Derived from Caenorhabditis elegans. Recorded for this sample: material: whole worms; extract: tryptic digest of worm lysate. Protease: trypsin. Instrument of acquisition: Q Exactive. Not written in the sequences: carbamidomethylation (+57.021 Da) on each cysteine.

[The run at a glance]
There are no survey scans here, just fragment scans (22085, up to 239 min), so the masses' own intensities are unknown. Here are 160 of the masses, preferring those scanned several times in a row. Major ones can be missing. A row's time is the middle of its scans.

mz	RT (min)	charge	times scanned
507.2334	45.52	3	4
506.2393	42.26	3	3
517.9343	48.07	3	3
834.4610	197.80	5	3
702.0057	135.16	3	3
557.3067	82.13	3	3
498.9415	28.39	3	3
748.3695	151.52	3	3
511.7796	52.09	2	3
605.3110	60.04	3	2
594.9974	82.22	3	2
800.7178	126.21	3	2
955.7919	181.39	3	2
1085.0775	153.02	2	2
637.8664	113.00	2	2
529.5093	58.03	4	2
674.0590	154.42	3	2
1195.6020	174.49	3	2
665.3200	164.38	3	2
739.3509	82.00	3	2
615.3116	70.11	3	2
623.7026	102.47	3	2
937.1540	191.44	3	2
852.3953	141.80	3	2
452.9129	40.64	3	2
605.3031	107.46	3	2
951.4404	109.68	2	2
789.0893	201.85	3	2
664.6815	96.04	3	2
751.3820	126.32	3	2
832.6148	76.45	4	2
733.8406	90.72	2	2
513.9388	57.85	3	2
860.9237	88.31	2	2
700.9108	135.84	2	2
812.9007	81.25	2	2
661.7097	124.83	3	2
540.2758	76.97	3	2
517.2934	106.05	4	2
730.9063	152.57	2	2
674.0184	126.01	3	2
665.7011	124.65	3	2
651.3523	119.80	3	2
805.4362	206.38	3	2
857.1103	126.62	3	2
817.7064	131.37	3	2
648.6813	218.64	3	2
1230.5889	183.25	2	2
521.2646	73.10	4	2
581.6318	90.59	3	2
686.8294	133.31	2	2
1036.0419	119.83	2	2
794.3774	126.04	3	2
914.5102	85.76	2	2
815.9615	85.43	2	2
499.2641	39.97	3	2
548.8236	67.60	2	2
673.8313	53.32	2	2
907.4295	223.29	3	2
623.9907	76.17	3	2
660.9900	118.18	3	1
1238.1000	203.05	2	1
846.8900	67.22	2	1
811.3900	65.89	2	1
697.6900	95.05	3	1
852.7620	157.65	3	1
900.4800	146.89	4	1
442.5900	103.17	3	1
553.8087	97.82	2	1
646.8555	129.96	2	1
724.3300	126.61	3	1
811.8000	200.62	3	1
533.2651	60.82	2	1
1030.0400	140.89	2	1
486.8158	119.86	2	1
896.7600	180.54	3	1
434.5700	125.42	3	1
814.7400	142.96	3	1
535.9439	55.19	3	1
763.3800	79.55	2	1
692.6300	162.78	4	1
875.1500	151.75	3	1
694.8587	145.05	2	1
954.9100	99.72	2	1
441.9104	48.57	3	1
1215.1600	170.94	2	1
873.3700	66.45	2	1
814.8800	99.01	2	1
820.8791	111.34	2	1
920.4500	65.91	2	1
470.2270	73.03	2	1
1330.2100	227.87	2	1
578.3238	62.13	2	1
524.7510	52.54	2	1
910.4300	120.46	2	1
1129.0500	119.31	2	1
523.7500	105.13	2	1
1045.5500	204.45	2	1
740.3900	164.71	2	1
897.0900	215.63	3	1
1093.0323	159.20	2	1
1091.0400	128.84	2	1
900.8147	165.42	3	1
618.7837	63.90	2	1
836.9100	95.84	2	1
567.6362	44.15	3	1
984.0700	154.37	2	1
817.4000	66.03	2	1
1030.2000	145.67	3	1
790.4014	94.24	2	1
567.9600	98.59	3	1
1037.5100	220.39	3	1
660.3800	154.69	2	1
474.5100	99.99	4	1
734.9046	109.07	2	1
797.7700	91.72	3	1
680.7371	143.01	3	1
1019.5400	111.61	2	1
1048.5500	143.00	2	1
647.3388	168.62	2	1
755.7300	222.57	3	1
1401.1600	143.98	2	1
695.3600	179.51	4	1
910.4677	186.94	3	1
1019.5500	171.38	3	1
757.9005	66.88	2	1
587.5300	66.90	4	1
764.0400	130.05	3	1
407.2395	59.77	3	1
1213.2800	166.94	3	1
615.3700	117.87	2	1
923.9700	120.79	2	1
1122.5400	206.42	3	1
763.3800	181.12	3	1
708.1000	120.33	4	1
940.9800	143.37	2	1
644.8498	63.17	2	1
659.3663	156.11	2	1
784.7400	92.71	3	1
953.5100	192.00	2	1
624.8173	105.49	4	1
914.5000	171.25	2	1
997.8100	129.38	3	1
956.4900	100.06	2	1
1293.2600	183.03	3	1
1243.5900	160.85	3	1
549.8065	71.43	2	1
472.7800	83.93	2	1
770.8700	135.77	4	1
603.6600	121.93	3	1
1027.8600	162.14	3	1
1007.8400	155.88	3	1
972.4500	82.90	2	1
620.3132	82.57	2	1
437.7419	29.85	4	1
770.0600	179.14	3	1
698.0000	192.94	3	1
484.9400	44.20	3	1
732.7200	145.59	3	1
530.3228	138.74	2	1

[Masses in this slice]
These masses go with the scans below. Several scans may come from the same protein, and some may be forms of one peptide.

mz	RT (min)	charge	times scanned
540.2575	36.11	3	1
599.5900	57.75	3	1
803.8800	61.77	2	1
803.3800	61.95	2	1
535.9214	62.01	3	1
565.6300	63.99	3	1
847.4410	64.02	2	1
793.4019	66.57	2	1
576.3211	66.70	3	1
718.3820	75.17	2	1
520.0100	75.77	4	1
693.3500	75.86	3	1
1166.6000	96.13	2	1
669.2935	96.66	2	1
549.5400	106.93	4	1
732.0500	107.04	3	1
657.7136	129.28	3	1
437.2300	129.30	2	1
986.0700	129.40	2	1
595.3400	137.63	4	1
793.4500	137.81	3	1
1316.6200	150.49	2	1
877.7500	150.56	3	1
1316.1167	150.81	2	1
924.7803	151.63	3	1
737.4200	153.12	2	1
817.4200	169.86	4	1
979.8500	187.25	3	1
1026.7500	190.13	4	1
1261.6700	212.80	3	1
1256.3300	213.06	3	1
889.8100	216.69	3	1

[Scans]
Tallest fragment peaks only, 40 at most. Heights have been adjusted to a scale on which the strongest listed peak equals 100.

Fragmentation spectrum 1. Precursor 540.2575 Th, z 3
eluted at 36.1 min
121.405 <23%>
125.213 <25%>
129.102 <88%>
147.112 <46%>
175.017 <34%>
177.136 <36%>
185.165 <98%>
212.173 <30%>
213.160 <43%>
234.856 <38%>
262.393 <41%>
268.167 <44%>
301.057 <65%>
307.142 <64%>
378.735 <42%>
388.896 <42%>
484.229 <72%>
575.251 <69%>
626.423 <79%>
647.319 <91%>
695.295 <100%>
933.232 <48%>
Ranked matches:
1. VIQELCGGDPDKCK: probable, 90%
Ions assigned: 129.102 (y1-H2O); 147.112 (y1); 185.165 (a2); 213.160 (b2); 307.142 (y2); 575.251 (y10++); 647.319 (y5); 695.295 (y12-NH3++)

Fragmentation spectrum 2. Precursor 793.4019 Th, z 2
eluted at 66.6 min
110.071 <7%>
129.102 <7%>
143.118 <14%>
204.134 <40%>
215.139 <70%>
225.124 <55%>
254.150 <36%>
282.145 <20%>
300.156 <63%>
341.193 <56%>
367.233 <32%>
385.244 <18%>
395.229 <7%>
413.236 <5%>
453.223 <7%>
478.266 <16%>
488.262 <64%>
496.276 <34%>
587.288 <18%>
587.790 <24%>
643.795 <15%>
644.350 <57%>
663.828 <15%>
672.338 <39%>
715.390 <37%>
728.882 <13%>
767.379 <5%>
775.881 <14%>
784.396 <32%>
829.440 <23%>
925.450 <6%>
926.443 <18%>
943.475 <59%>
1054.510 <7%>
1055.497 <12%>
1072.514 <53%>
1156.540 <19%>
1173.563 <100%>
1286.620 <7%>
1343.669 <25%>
Ranked matches:
1. ELGLTENNAGVFHGK: secure, 99%
Ions assigned: 110.071 (Imm-H); 129.102 (y1-H2O); 204.134 (y2); 215.139 (a2); 225.124 (b2-H2O); 282.145 (b3-H2O); 300.156 (b3); 341.193 (y3); 385.244 (a4); 395.229 (b4-H2O); 413.236 (b4); 488.262 (y4); 496.276 (b5-H2O); 587.288 (y11++); 587.790 (y11++ 13C); 644.350 (y6); 663.828 (y13-NH3++); 672.338 (y13++); 715.390 (y7); 728.882 (y14++); 784.396 (precursor-H2O++); 926.443 (y9-NH3); 943.475 (y9); 1054.510 (y10-H2O); 1055.497 (y10-NH3); 1072.514 (y10); 1156.540 (y11-NH3); 1173.563 (y11); 1343.669 (y13)

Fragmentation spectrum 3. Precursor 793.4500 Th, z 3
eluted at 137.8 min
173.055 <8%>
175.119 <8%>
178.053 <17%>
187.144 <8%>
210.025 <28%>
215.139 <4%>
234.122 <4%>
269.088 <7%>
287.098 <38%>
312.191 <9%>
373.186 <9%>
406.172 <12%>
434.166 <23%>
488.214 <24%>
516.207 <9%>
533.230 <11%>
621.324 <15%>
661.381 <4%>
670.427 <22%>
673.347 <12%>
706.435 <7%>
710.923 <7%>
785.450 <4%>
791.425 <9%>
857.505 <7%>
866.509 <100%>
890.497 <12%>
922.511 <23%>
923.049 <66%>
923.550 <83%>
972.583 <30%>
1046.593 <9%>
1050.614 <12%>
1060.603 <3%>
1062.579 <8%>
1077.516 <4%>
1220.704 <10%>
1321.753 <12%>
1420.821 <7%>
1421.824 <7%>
Ranked matches:
1. DGNFVLPTIVTGLKHDSPVVLR via the M+1 peak: secure, 99%
Ions assigned: 173.055 (b2); 175.119 (y1); 187.144 (int(TI-CO)); 215.139 (int(TI)); 269.088 (b3-H2O); 287.098 (b3); 312.191 (int(LPT)); 406.172 (a4); 434.166 (b4); 516.207 (b5-NH3); 533.230 (b5); 661.381 (y12++); 670.427 (y6); 710.923 (y13++); 785.450 (y7); 857.505 (y16-H2O++); 866.509 (y16++); 922.511 (y8); 923.049 (y17++); 923.550 (y17++ 13C); 972.583 (y18++); 1220.704 (y11); 1321.753 (y12); 1420.821 (y13); 1421.824 (y13 13C)

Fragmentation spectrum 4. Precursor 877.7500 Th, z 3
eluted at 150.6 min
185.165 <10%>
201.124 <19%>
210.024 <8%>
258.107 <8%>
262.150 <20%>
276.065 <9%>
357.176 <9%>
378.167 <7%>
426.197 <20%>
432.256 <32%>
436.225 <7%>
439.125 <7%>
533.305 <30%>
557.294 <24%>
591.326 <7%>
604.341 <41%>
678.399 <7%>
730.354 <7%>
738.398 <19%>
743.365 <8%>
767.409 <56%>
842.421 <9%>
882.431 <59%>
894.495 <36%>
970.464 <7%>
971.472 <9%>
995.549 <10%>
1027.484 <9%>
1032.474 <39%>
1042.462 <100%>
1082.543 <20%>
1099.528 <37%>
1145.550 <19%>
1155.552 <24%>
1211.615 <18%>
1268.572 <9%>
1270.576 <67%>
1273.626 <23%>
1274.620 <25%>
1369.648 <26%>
Ranked matches:
1. ISAEGVGEVQEYVDICDYATGLSR: secure, 99%
Ions assigned: 201.124 (b2); 258.107 (int(QE)); 262.150 (y2); 276.065 (int(CD)); 357.176 (int(EVQ)); 378.167 (int(YVD)); 432.256 (y4); 439.125 (int(CDY)); 533.305 (y5); 557.294 (b6); 604.341 (y6); 743.365 (b8); 767.409 (y7); 842.421 (b9); 882.431 (y8); 1042.462 (y9); 1099.528 (b11); 1155.552 (y10); 1270.576 (y11); 1369.648 (y12)

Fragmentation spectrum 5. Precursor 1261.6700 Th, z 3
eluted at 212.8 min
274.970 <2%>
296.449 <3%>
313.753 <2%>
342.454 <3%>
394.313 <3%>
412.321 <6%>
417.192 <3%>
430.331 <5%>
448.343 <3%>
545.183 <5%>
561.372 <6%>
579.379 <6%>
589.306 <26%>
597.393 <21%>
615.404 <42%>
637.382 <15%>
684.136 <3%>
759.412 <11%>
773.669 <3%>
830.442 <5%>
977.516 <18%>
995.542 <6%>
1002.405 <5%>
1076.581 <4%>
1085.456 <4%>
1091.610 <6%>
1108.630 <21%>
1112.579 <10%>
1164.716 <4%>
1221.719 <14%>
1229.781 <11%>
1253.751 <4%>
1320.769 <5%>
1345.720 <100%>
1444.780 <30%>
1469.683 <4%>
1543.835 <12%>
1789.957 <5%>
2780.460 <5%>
Ranked matches:
1. LLLELGGNNAIIVNEDADLNM[Oxidation]VVPATVFAAVGTAGQR via the M+1 peak: favoured, 75%
2. LLLELGGNNAIIVN[Deamidated]EDADLNM[Oxidation]VVPATVFAAVGTAGQR: outside chance, 5%
3. LLLELGGNNAIIVNEDADLN[Deamidated]M[Oxidation]VVPATVFAAVGTAGQR: outside chance, 5%
The 1 Da shift has two readings: isotope or deamidation.
Ions assigned under the best match: 589.306 (y6); 759.412 (y8); 830.442 (y9); 977.516 (y10); 995.542 (b10); 1076.581 (y11); 1091.610 (b11-NH3); 1108.630 (b11); 1221.719 (b12); 1320.769 (b13); 1345.720 (y14); 1444.780 (y15); 1543.835 (y16)

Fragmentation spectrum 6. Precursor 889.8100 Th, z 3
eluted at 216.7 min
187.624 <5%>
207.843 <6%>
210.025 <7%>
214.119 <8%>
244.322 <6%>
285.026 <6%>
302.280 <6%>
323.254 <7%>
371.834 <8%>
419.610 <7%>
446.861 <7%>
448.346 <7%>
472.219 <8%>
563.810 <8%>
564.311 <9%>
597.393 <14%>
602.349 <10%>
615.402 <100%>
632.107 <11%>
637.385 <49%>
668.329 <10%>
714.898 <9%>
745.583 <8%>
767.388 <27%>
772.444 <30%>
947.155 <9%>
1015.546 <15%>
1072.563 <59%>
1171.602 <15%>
Ranked matches:
1. VNEPDLVLFVGEALVGNEAVDQLVK: probable, 90%
Ions assigned: 214.119 (b2); 602.349 (y5); 668.329 (b6); 767.388 (b7); 772.444 (y7); 1015.546 (y9); 1072.563 (y10)

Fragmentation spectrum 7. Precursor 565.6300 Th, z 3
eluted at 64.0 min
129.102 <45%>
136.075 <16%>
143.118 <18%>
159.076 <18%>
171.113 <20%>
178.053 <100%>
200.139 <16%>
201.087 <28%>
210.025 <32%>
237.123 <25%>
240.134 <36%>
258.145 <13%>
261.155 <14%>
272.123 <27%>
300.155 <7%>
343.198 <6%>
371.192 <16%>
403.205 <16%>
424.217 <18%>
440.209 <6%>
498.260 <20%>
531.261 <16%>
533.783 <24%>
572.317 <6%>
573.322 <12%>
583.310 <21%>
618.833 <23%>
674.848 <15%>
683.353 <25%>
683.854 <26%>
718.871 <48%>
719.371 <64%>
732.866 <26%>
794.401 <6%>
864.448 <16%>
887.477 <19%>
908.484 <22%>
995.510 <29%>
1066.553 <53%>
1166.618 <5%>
Ranked matches:
1. ASVAEAVASGGKIEYGGK via the M+1 peak: secure, 99%
Ions assigned: 129.102 (y1-H2O); 136.075 (Imm-Y); 143.118 (int(VA-CO)); 159.076 (b2); 171.113 (int(VA)); 201.087 (int(AE)); 240.134 (b3-H2O); 258.145 (b3); 261.155 (y3); 272.123 (int(AEA)); 300.155 (int(VAE)); 371.192 (int(VAEA)); 424.217 (y4); 440.209 (b5-H2O); 498.260 (y10++); 533.783 (y11++); 583.310 (y12++); 618.833 (y13++); 674.848 (y14-NH3++); 683.353 (y14++); 683.854 (y14++ 13C); 718.871 (y15++); 719.371 (y15++ 13C); 908.484 (y9); 995.510 (y10); 1066.553 (y11)

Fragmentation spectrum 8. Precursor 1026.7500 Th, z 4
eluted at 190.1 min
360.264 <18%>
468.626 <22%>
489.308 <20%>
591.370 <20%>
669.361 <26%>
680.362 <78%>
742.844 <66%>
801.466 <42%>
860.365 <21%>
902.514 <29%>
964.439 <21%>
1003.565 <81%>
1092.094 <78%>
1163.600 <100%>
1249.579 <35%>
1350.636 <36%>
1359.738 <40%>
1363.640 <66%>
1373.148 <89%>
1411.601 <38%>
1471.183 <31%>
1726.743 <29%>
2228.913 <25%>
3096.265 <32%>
Ranked matches:
1. NQTLHNYIGEQWLMLFSHPADFTPVCTTELAELVK via the M+1 peak: outside chance, 20%
2. N[Deamidated]QTLHNYIGEQWLMLFSHPADFTPVCTTELAELVK: outside chance, 15%
3. NQTLHN[Deamidated]YIGEQWLMLFSHPADFTPVCTTELAELVK: outside chance, 15%
The 1 Da shift has two readings: isotope or deamidation.
Ions assigned under the best match: 680.362 (y12++); 742.844 (b12++); 801.466 (y7); 902.514 (y8); 1003.565 (y9); 1163.600 (y10); 1359.738 (y12); 1363.640 (b23-H2O++)

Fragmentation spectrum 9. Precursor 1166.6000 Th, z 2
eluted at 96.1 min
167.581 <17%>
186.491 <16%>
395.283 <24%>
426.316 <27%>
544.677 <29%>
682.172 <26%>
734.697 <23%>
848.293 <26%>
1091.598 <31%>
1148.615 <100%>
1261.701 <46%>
Ranked matches:
1. IGCPLDSNTIIGPLHNQQAVGK: uncertain, 60%
Ions assigned: 1091.598 (y10); 1148.615 (y11); 1261.701 (y12)

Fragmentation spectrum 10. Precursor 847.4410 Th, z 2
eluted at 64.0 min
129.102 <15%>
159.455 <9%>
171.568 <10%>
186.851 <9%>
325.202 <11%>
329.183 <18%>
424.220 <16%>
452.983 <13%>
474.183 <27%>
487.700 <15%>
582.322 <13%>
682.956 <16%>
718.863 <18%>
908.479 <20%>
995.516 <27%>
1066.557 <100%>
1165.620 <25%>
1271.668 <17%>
Ranked matches:
1. ASVAEAVASGGKIEYGGK: probable, 90%
Ions assigned: 129.102 (y1-H2O); 329.183 (b4); 424.220 (y4); 718.863 (y15++); 908.479 (y9); 995.516 (y10); 1066.557 (y11); 1165.620 (y12)

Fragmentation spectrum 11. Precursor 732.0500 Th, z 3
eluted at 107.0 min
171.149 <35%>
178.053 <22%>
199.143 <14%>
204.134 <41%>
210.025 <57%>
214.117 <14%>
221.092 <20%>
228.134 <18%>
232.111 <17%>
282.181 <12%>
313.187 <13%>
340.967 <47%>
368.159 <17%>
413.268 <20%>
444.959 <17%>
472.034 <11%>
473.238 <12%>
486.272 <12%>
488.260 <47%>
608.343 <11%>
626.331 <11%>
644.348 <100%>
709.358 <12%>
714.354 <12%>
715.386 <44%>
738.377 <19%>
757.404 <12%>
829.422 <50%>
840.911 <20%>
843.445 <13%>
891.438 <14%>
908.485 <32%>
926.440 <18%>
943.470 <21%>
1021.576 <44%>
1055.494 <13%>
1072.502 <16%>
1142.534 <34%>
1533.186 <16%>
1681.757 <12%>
Against scan 2, this peptide measures about 608.34 Da heavier. The peaks in common include scan 2's y2, y4, y6, y7, y9 and y10. Moved by the same mass: scan 2's b3 to 908.485 (b8 here), b4 to 1021.576 (b9 here).
Ranked matches:
1. YGFLKELGLTENNAGVFHGK: secure, 99%
Ions assigned: 204.134 (y2); 221.092 (b2); 228.134 (int(AGV)); 368.159 (b3); 488.260 (y4); 626.331 (b11++); 644.348 (y6); 715.386 (y7); 738.377 (b6); 829.422 (y8); 908.485 (b8); 926.440 (y9-NH3); 943.470 (y9); 1021.576 (b9); 1055.494 (y10-NH3); 1072.502 (y10)

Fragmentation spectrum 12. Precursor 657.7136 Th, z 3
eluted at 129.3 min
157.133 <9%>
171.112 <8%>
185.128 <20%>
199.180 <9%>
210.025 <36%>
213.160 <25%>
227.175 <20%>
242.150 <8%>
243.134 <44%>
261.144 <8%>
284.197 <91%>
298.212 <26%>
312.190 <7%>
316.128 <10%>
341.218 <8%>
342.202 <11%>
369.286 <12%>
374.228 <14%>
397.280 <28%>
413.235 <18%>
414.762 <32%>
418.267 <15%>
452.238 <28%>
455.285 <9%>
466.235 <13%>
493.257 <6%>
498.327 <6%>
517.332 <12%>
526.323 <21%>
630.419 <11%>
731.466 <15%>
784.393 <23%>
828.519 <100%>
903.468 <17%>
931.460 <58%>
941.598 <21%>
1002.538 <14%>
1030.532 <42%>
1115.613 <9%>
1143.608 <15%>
Ranked matches:
1. VLERDGNFVLPTIVTGLK: secure, 99%
Ions assigned: 171.112 (int(GL)); 213.160 (b2); 243.134 (int(LE)); 312.190 (int(LPT)); 342.202 (b3); 414.762 (y8++); 418.267 (y4); 466.235 (b8++); 517.332 (y5); 630.419 (y6); 731.466 (y7); 784.393 (b7); 828.519 (y8); 903.468 (a8); 931.460 (b8); 941.598 (y9); 1002.538 (a9); 1030.532 (b9); 1115.613 (a10); 1143.608 (b10)

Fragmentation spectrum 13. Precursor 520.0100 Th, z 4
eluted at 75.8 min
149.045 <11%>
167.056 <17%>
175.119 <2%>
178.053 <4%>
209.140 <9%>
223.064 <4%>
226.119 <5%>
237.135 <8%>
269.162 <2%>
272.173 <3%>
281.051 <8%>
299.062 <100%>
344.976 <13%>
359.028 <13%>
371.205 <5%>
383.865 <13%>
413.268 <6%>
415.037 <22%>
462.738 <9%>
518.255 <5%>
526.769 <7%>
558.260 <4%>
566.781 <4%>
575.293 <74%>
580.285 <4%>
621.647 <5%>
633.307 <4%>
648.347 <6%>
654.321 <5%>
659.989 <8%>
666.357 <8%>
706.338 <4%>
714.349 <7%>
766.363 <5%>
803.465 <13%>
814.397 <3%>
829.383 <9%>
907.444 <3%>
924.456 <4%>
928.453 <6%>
Ranked matches:
1. VDRPPTFDPQYGFERPR: secure, 99%
Ions assigned: 175.119 (y1); 226.119 (b4-NH3++); 272.173 (y2); 371.205 (b3); 383.865 (y9+++); 462.738 (y7++); 518.255 (y8-NH3++); 526.769 (y8++); 558.260 (int(PPTFD)); 566.781 (y9-NH3++); 575.293 (y9++); 621.647 (y15+++); 648.347 (b6-H2O); 659.989 (y16+++); 666.357 (b6); 706.338 (y11++); 907.444 (y7-NH3); 928.453 (b8)

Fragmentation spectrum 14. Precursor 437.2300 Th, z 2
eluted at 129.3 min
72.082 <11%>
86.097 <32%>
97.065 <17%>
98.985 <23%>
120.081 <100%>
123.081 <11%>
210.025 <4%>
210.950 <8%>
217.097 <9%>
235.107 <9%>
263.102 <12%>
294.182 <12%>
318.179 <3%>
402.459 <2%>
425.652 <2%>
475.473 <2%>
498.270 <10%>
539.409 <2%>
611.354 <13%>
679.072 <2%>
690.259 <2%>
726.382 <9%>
Ranked matches:
1. FDLGFFK: secure, 99%
Ions assigned: 86.097 (Imm-L/I); 120.081 (Imm-F); 235.107 (a2); 263.102 (b2); 294.182 (y2); 318.179 (int(LGF)); 498.270 (y4); 611.354 (y5); 726.382 (y6)

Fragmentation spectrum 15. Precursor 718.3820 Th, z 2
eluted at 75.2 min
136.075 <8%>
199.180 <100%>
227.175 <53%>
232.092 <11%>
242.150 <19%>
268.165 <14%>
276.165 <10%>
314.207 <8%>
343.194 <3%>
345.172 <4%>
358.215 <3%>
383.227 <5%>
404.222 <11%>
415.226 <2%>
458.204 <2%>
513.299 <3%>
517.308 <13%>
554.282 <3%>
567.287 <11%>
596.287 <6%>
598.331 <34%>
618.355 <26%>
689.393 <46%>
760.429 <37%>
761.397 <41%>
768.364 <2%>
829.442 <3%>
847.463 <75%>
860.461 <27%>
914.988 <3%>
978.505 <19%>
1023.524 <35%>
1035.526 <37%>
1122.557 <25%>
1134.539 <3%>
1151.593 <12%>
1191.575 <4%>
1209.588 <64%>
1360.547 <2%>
Ranked matches:
1. LLSSGMSAATLQTR: secure, 99%
Ions assigned: 199.180 (a2); 227.175 (b2); 232.092 (int(SSG)); 242.150 (int(LQ)); 276.165 (y2); 314.207 (b3); 343.194 (int(TLQ)); 383.227 (b4-H2O); 404.222 (y3); 415.226 (y8-H2O++); 517.308 (y4); 596.287 (y12-H2O++); 618.355 (y5); 689.393 (y6); 760.429 (y7); 847.463 (y8); 978.505 (y9); 1035.526 (y10); 1122.557 (y11); 1191.575 (y12-H2O); 1209.588 (y12)

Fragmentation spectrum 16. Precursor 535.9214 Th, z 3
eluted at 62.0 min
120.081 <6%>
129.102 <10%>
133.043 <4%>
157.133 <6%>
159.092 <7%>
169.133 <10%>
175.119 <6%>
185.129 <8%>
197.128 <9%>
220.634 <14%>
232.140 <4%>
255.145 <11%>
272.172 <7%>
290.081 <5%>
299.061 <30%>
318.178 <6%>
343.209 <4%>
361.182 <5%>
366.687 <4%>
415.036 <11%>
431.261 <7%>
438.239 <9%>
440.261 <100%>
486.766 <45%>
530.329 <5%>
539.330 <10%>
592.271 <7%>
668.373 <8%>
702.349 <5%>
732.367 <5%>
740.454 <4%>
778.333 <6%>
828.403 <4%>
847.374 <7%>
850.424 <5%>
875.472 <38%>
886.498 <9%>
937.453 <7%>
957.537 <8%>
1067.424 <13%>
Ranked matches:
1. KAYNDWCEVPAPR: secure, 99%
Ions assigned: 133.043 (Imm-C(cam)); 159.092 (Imm-W); 169.133 (int(VP-CO)); 175.119 (y1); 197.128 (int(VP)); 220.634 (y4++); 255.145 (y2-NH3); 272.172 (y2); 290.081 (int(CE)); 343.209 (y3); 440.261 (y4); 539.330 (y5); 592.271 (b5); 668.373 (y6); 828.403 (y7); 1067.424 (b8)
Probably mixed in: IAENLVIGNK, 2+, precursor 535.81. Ions: 185.129 (b2); 318.178 (y3); 431.261 (y4); 530.329 (y5); 886.498 (y8); 957.537 (y9)

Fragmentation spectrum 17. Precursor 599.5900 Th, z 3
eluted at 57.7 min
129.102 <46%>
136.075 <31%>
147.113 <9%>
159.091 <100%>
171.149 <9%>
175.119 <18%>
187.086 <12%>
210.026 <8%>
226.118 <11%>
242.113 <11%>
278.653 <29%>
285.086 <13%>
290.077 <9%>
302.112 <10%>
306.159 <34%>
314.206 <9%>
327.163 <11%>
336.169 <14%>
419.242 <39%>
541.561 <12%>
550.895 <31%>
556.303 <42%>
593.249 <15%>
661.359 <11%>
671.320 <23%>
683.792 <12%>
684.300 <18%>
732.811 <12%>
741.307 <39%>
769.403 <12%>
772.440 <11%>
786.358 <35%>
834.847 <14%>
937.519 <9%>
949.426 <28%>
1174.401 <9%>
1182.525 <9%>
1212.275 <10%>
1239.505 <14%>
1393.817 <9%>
Ranked matches:
1. GAWDKCEYDDHIMR via the M+1 peak: secure, 99%
Ions assigned: 136.075 (Imm-Y); 159.091 (Imm-W); 175.119 (y1); 278.653 (y4++); 302.112 (int(WD)); 306.159 (y2); 327.163 (y5-H2O++); 336.169 (y5++); 419.242 (y3); 556.303 (y4); 593.249 (precursor-H2O+++); 671.320 (y5); 683.792 (y10++); 732.811 (y11-NH3++); 741.307 (y11++); 786.358 (y6); 949.426 (y7)

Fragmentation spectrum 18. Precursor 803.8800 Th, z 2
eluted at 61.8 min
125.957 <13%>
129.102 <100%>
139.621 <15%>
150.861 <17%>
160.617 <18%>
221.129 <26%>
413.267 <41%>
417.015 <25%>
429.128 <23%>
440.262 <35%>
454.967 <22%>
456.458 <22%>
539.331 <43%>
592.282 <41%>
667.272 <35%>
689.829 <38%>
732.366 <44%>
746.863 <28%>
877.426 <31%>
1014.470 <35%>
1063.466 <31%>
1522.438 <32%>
Ranked matches:
1. KAYNDWCEVPAPR via the M+1 peak: probable, 90%
Ions assigned: 440.262 (y4); 539.331 (y5); 592.282 (b5); 1014.470 (y8)

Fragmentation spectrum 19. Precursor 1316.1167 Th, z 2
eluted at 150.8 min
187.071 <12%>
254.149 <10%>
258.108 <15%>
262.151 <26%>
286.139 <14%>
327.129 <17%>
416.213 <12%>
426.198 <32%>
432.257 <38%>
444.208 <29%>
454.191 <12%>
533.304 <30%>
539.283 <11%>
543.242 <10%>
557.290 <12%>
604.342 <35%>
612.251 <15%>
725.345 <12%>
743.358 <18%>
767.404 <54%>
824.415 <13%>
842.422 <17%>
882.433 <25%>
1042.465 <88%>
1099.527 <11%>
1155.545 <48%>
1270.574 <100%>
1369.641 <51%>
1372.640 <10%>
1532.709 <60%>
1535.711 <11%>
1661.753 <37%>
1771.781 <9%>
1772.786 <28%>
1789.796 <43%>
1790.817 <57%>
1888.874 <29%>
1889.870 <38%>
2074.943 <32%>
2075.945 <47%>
The same neutral mass as scan 4, in a different charge state and at about the same time. Recurring here: that scan's y5, y6, y7, y8, y9, y10, y11 and y12.
Ranked matches:
1. ISAEGVGEVQEYVDICDYATGLSR: secure, 99%
Ions assigned: 187.071 (int(EG)); 254.149 (b3-H2O); 258.108 (int(QE)); 262.151 (y2); 286.139 (int(EGV)); 432.257 (y4); 533.304 (y5); 539.283 (b6-H2O); 557.290 (b6); 604.342 (y6); 725.345 (b8-H2O); 743.358 (b8); 767.404 (y7); 824.415 (b9-H2O); 842.422 (b9); 882.433 (y8); 1042.465 (y9); 1099.527 (b11); 1155.545 (y10); 1270.574 (y11); 1369.641 (y12); 1532.709 (y13); 1661.753 (y14); 1771.781 (y15-H2O); 1772.786 (y15-NH3); 1789.796 (y15); 1888.874 (y16); 1889.870 (y16 13C); 2074.943 (y18); 2075.945 (y18 13C)

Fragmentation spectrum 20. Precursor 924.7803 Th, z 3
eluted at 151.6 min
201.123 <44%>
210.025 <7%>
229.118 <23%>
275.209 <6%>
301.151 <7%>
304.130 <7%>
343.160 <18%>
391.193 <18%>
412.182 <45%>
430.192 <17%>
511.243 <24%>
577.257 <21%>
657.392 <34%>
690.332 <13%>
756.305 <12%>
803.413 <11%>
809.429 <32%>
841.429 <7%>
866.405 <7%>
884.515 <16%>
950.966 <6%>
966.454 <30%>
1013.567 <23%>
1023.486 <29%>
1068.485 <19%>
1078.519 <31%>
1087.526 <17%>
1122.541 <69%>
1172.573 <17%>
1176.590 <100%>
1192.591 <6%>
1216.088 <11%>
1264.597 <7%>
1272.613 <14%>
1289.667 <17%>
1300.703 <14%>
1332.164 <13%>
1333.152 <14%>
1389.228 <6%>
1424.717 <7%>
Ranked matches:
1. DINSVAQLSNCGSHLPFEIIADTDR: probable, 90%
Ions assigned: 201.123 (a2); 229.118 (b2); 301.151 (int(NSV)); 343.160 (b3); 391.193 (y3); 412.182 (b4-H2O); 430.192 (b4); 511.243 (b5-H2O); 577.257 (y5); 690.332 (y6); 803.413 (y7); 841.429 (b8); 966.454 (y17++); 1078.519 (y19-NH3++); 1122.541 (y20++); 1176.590 (y10); 1272.613 (y23++); 1289.667 (y11)

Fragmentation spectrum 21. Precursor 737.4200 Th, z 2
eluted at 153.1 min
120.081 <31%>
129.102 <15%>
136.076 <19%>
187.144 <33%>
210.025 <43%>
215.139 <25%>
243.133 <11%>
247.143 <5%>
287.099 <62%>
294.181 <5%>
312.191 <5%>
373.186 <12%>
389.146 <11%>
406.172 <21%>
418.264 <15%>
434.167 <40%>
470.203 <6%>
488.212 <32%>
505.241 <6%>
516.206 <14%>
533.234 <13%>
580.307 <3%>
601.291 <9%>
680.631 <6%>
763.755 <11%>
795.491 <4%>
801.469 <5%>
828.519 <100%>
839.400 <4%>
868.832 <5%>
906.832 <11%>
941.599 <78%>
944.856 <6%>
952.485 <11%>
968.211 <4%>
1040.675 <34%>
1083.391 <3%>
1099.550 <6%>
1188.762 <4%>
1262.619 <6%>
Compared with scan 12, the neutral mass is about 497.29 Da lighter. The peaks in common include that scan's y4, y8 and y9. Moved by the same mass: that scan's b7 to 287.099 (b3 here), b8 to 434.167 (b4 here), b9 to 533.234 (b5 here).
Ranked matches:
1. DGNFVLPTIVTGLK: probable, 90%
Ions assigned: 120.081 (Imm-F); 129.102 (y1-H2O); 187.144 (int(TI-CO)); 215.139 (int(TI)); 247.143 (int(FV)); 287.099 (b3); 294.181 (int(LPT-H2O)); 312.191 (int(LPT)); 406.172 (a4); 418.264 (y4); 434.167 (b4); 505.241 (a5); 516.206 (b5-NH3); 533.234 (b5); 828.519 (y8); 941.599 (y9); 1040.675 (y10)

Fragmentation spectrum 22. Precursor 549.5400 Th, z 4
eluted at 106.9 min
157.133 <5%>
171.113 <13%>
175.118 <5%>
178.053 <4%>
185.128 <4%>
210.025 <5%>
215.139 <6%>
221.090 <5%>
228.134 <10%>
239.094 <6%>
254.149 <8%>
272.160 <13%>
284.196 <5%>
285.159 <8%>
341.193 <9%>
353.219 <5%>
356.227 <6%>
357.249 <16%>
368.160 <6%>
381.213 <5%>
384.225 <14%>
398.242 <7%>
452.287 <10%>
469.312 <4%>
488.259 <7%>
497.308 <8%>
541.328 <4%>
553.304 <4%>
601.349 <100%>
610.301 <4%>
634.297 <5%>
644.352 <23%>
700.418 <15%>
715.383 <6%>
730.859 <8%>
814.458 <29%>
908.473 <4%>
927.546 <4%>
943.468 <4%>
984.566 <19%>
Ranked matches:
1. YGFLKELGLTENNAGVFHGK via the M+1 peak: probable, 90%
Ions assigned: 221.090 (b2); 341.193 (y3); 368.160 (b3); 488.259 (y4); 553.304 (b10-NH3++); 644.352 (y6); 715.383 (y7); 908.473 (b8); 943.468 (y9)

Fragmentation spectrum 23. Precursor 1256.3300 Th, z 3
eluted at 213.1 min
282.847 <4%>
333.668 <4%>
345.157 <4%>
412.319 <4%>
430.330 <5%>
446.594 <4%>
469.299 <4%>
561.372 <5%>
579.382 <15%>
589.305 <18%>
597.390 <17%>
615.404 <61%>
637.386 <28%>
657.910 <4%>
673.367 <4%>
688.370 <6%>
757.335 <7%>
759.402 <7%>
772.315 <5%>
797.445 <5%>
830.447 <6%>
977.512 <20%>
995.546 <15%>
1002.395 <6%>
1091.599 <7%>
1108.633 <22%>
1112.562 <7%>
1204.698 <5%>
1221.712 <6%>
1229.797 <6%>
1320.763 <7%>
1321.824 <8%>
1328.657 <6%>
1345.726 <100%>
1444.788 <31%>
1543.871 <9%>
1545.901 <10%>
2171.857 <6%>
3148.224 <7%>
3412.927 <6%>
Ranked matches:
1. LLLELGGNNAIIVN[Deamidated]EDADLNMVVPATVFAAVGTAGQR: uncertain, 45%
2. LLLELGGNNAIIVNEDADLN[Deamidated]MVVPATVFAAVGTAGQR: outside chance, 25%
3. LLLELGGNNAIIVNEDADLNMVVPATVFAAVGTAGQR via the M+1 peak: outside chance, 20%
The 1 Da shift has two readings: isotope or deamidation.
Ions assigned under the best match: 345.157 (int(NMV)); 469.299 (b4); 589.305 (y6); 673.367 (y14++); 688.370 (y7); 759.402 (y8); 830.447 (y9); 977.512 (y10); 995.546 (b10); 1091.599 (b11-NH3); 1108.633 (b11); 1204.698 (b12-NH3); 1221.712 (b12); 1320.763 (b13); 1345.726 (y14); 1444.788 (y15); 1543.871 (y16)

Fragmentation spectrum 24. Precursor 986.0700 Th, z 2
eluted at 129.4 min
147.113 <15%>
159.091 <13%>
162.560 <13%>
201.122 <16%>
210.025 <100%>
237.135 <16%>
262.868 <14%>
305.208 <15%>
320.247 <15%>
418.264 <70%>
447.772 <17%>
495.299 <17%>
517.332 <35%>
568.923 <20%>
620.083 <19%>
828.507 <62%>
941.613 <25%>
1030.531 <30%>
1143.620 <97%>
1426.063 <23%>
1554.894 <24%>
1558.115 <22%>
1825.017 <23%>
Same neutral mass as scan 12, at another charge and at about the same time. Recurring here: that scan's b9, b10, y4, y5, y8 and y9.
Ranked matches:
1. VLERDGNFVLPTIVTGLK: probable, 90%
Ions assigned: 147.113 (y1); 201.122 (int(VT)); 418.264 (y4); 517.332 (y5); 828.507 (y8); 941.613 (y9); 1030.531 (b9); 1143.620 (b10); 1825.017 (b17)

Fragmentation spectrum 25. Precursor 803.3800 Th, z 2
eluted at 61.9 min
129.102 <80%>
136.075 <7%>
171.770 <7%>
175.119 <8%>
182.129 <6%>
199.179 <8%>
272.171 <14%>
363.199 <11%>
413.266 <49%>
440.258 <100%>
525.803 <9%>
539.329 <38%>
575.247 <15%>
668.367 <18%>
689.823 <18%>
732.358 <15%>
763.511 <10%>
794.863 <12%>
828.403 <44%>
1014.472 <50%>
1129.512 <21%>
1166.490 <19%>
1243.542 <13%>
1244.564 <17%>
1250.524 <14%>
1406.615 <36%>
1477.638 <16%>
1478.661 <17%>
Same neutral mass as scan 16, at another charge and at about the same time. Shared peaks include that scan's y1, y2, y4, y5, y6 and y7.
Ranked matches:
1. KAYNDWCEVPAPR: secure, 99%
Ions assigned: 136.075 (Imm-Y); 175.119 (y1); 182.129 (b2-H2O); 272.171 (y2); 363.199 (b3); 440.258 (y4); 539.329 (y5); 575.247 (b5-NH3); 668.367 (y6); 794.863 (precursor-NH3++); 828.403 (y7); 1014.472 (y8); 1129.512 (y9); 1166.490 (b9); 1243.542 (y10); 1406.615 (y11); 1477.638 (y12)

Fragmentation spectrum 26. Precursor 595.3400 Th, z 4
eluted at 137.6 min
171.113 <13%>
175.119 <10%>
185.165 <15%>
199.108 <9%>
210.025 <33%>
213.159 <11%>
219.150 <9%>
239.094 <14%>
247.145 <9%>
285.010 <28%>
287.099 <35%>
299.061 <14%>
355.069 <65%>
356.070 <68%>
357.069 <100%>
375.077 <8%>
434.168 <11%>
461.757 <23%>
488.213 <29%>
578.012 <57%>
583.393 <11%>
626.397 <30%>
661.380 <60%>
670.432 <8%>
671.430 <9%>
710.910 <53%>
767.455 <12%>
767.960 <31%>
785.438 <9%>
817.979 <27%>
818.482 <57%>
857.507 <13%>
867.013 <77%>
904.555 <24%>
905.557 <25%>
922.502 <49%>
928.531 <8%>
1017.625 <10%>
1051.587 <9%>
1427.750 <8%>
Ranked matches:
1. DGNFVLPTIVTGLKHDSPVVLR via the M+1 peak: secure, 99%
Ions assigned: 175.119 (y1); 287.099 (b3); 434.168 (b4); 461.757 (y8++); 578.012 (y16+++); 583.393 (y5); 661.380 (y12++); 670.432 (y6); 671.430 (y6 13C); 710.910 (y13++); 767.455 (y14++); 767.960 (y14++ 13C); 785.438 (y7); 817.979 (y15++); 818.482 (y15++ 13C); 857.507 (y16-H2O++); 922.502 (y8)

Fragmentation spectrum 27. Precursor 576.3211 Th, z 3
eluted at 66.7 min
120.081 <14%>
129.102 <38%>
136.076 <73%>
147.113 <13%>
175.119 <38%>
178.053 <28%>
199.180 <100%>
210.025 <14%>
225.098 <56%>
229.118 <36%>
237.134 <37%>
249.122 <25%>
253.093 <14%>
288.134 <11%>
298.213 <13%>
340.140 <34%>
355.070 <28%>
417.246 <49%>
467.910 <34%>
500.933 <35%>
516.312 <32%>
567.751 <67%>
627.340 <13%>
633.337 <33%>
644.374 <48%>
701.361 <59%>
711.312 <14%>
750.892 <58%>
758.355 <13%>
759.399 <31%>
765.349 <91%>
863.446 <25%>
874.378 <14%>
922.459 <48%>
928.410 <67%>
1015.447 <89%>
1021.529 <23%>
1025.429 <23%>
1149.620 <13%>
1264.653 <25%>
Ranked matches:
1. LIVHDKVYDQVLER: secure, 99%
Ions assigned: 136.076 (Imm-Y); 175.119 (y1); 199.180 (a2); 225.098 (int(HD-CO)); 237.134 (int(VH)); 253.093 (int(HD)); 417.246 (y3); 467.910 (y11+++); 500.933 (y12+++); 516.312 (y4); 627.340 (y5-NH3); 644.374 (y5); 701.361 (y11++); 750.892 (y12++); 759.399 (y6); 922.459 (y7); 1021.529 (y8); 1149.620 (y9); 1264.653 (y10)

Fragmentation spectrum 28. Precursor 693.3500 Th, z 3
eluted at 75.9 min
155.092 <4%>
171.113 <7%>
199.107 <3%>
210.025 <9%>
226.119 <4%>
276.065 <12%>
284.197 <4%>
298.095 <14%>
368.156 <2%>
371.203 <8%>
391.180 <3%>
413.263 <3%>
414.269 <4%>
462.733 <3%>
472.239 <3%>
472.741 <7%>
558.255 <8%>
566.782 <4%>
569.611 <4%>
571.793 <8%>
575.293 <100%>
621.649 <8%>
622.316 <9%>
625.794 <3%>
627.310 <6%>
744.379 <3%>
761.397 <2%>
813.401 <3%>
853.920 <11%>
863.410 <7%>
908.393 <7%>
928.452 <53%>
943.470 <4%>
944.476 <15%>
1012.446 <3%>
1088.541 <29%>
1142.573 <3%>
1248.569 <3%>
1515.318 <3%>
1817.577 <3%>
Ranked matches:
1. VDRPPTFDPQYGFERPR via the M+1 peak: probable, 90%
Ions assigned: 171.113 (int(PT-CO)); 199.107 (int(PT)); 226.119 (b4-NH3++); 371.203 (b3); 462.733 (y7++); 558.255 (int(PPTFD)); 566.782 (y9-NH3++); 569.611 (y14+++); 575.293 (y9++); 621.649 (y15+++); 744.379 (y6-NH3); 761.397 (y6); 853.920 (y14++); 928.452 (b8)

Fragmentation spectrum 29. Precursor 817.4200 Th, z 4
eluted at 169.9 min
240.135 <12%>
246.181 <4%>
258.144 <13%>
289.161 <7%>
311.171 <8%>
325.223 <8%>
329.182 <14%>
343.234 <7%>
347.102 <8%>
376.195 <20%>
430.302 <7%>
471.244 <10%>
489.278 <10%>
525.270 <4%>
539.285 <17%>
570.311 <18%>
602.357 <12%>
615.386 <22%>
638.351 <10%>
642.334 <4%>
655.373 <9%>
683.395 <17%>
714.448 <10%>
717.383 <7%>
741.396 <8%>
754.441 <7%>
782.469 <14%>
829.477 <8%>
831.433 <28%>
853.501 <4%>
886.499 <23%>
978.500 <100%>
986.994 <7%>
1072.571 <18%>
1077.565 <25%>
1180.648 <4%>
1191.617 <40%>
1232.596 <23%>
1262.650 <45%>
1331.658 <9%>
Ranked matches:
1. LVEEVLVANNVNPALCSLVCGEGDVGQALVK: secure, 99%
Ions assigned: 246.181 (y2); 311.171 (int(VNP)); 347.102 (int(CGE)); 430.302 (y4); 471.244 (b4); 570.311 (b5); 615.386 (y6); 683.395 (b6); 714.448 (y7); 782.469 (b7); 829.477 (y8); 853.501 (b8); 886.499 (y9); 986.994 (y19++); 1072.571 (y11); 1180.648 (b11); 1232.596 (y12); 1331.658 (y13)

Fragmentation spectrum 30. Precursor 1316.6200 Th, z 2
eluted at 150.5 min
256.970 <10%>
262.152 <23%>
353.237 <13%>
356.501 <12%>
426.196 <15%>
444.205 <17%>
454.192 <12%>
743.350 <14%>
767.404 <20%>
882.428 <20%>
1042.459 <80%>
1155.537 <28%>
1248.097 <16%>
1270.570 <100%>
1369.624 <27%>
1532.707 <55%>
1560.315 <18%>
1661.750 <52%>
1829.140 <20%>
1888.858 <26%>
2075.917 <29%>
Ranked matches:
1. ISAEGVGEVQEYVDICDYATGLSR via the M+1 peak: probable, 85%
Ions assigned: 262.152 (y2); 743.350 (b8); 767.404 (y7); 882.428 (y8); 1042.459 (y9); 1155.537 (y10); 1270.570 (y11); 1369.624 (y12); 1532.707 (y13); 1661.750 (y14); 1888.858 (y16)

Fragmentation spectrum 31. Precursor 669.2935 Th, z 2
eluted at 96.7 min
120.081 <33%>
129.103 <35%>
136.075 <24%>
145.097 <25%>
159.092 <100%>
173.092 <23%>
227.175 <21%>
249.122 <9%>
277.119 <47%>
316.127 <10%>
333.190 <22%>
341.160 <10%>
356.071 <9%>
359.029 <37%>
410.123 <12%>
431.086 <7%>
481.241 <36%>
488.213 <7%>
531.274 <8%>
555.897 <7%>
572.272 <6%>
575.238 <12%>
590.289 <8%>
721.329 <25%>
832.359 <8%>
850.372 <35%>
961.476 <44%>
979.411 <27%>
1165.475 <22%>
Ranked matches:
1. ATWEEMEQWK: secure, 99%
Ions assigned: 129.103 (y1-H2O); 145.097 (a2); 159.092 (Imm-W); 173.092 (b2); 316.127 (int(WE)); 333.190 (y2); 341.160 (b3-H2O); 488.213 (b4); 590.289 (y4); 721.329 (y5); 832.359 (y6-H2O); 850.372 (y6); 979.411 (y7)

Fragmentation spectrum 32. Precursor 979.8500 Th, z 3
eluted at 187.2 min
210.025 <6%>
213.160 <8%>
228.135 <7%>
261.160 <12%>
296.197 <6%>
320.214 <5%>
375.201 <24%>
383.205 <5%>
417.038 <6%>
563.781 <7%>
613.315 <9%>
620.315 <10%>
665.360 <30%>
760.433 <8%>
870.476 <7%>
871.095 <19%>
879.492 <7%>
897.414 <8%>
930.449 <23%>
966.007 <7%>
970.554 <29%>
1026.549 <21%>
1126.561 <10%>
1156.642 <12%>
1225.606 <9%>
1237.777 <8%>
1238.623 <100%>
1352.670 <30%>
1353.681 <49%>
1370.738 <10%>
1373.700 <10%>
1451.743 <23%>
Ranked matches: none found

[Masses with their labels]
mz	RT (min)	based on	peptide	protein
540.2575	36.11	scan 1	VIQELCGGDPDKCK	prdx-6
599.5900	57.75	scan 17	GAWDKCEYDDHIMR via the M+1 peak	ndub-7
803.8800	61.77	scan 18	KAYNDWCEVPAPR via the M+1 peak	alh-9
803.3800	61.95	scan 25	KAYNDWCEVPAPR	alh-9
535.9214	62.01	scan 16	KAYNDWCEVPAPR	alh-9
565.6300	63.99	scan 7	ASVAEAVASGGKIEYGGK via the M+1 peak	alh-9
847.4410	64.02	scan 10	ASVAEAVASGGKIEYGGK	alh-9
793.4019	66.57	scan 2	ELGLTENNAGVFHGK	alh-9
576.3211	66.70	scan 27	LIVHDKVYDQVLER	alh-9
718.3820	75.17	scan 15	LLSSGMSAATLQTR	alh-9
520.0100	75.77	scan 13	VDRPPTFDPQYGFERPR	ndub-7
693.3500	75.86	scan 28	VDRPPTFDPQYGFERPR via the M+1 peak	ndub-7
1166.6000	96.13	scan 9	IGCPLDSNTIIGPLHNQQAVGK (uncertain)	alh-9, if the peptide is right
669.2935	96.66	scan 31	ATWEEMEQWK	ndub-7
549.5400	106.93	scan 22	YGFLKELGLTENNAGVFHGK via the M+1 peak	alh-9
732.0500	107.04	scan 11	YGFLKELGLTENNAGVFHGK	alh-9
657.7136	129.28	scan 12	VLERDGNFVLPTIVTGLK	alh-9
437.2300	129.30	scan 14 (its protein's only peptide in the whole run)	FDLGFFK	C02C2.6 (rests on one peptide)
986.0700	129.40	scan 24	VLERDGNFVLPTIVTGLK	alh-9
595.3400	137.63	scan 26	DGNFVLPTIVTGLKHDSPVVLR via the M+1 peak	alh-9
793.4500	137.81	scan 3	DGNFVLPTIVTGLKHDSPVVLR via the M+1 peak	alh-9
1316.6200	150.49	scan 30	ISAEGVGEVQEYVDICDYATGLSR via the M+1 peak	alh-9
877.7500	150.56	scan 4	ISAEGVGEVQEYVDICDYATGLSR	alh-9
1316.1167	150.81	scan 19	ISAEGVGEVQEYVDICDYATGLSR	alh-9
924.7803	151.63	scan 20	DINSVAQLSNCGSHLPFEIIADTDR	prdx-6
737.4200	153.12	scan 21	DGNFVLPTIVTGLK	alh-9
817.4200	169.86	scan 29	LVEEVLVANNVNPALCSLVCGEGDVGQALVK	alh-9
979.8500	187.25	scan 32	not assigned	-
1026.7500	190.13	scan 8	NQTLHNYIGEQWLMLFSHPADFTPVCTTELAELVK via the M+1 peak (only a guess)	prdx-6, if the peptide is right
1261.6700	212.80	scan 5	LLLELGGNNAIIVNEDADLNM[Oxidation]VVPATVFAAVGTAGQR via the M+1 peak (uncertain)	alh-9
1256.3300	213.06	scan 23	LLLELGGNNAIIVN[Deamidated]EDADLNMVVPATVFAAVGTAGQR (uncertain)	alh-9
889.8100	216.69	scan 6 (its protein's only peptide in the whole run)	VNEPDLVLFVGEALVGNEAVDQLVK	SRP54-type proteins GTP-binding domain-containing protein (G4RYA5) (rests on one peptide)

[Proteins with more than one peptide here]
- Scans 1 and 20: 2 peptides of Thioredoxin domain-containing protein (prdx-6, Q8MXT1). These scans cover residues 82-106 and 196-209 of its 231 residues. Scan 8 may belong here too.
- Scans 2, 3, 4, 5, 7, 10, 11, 12, 15, 16, 18, 19, 21, 22, 23, 24, 25, 26, 27, 29 and 30: 12 peptides of Putative aldehyde dehydrogenase family 7 member A1 homolog (alh-9, P46562). These scans cover residues 4-17, 29-48, 87-99, 129-152, 223-253, 283-319, 326-339 and 375-418 of its 531 residues. Scan 9 may belong here too.
- Scans 13, 17, 28 and 31: 3 peptides of NADH dehydrogenase [ubiquinone] 1 beta subcomplex subunit 7 (ndub-7, P90789). These scans cover residues 21-37, 44-53 and 89-102 of its 123 residues.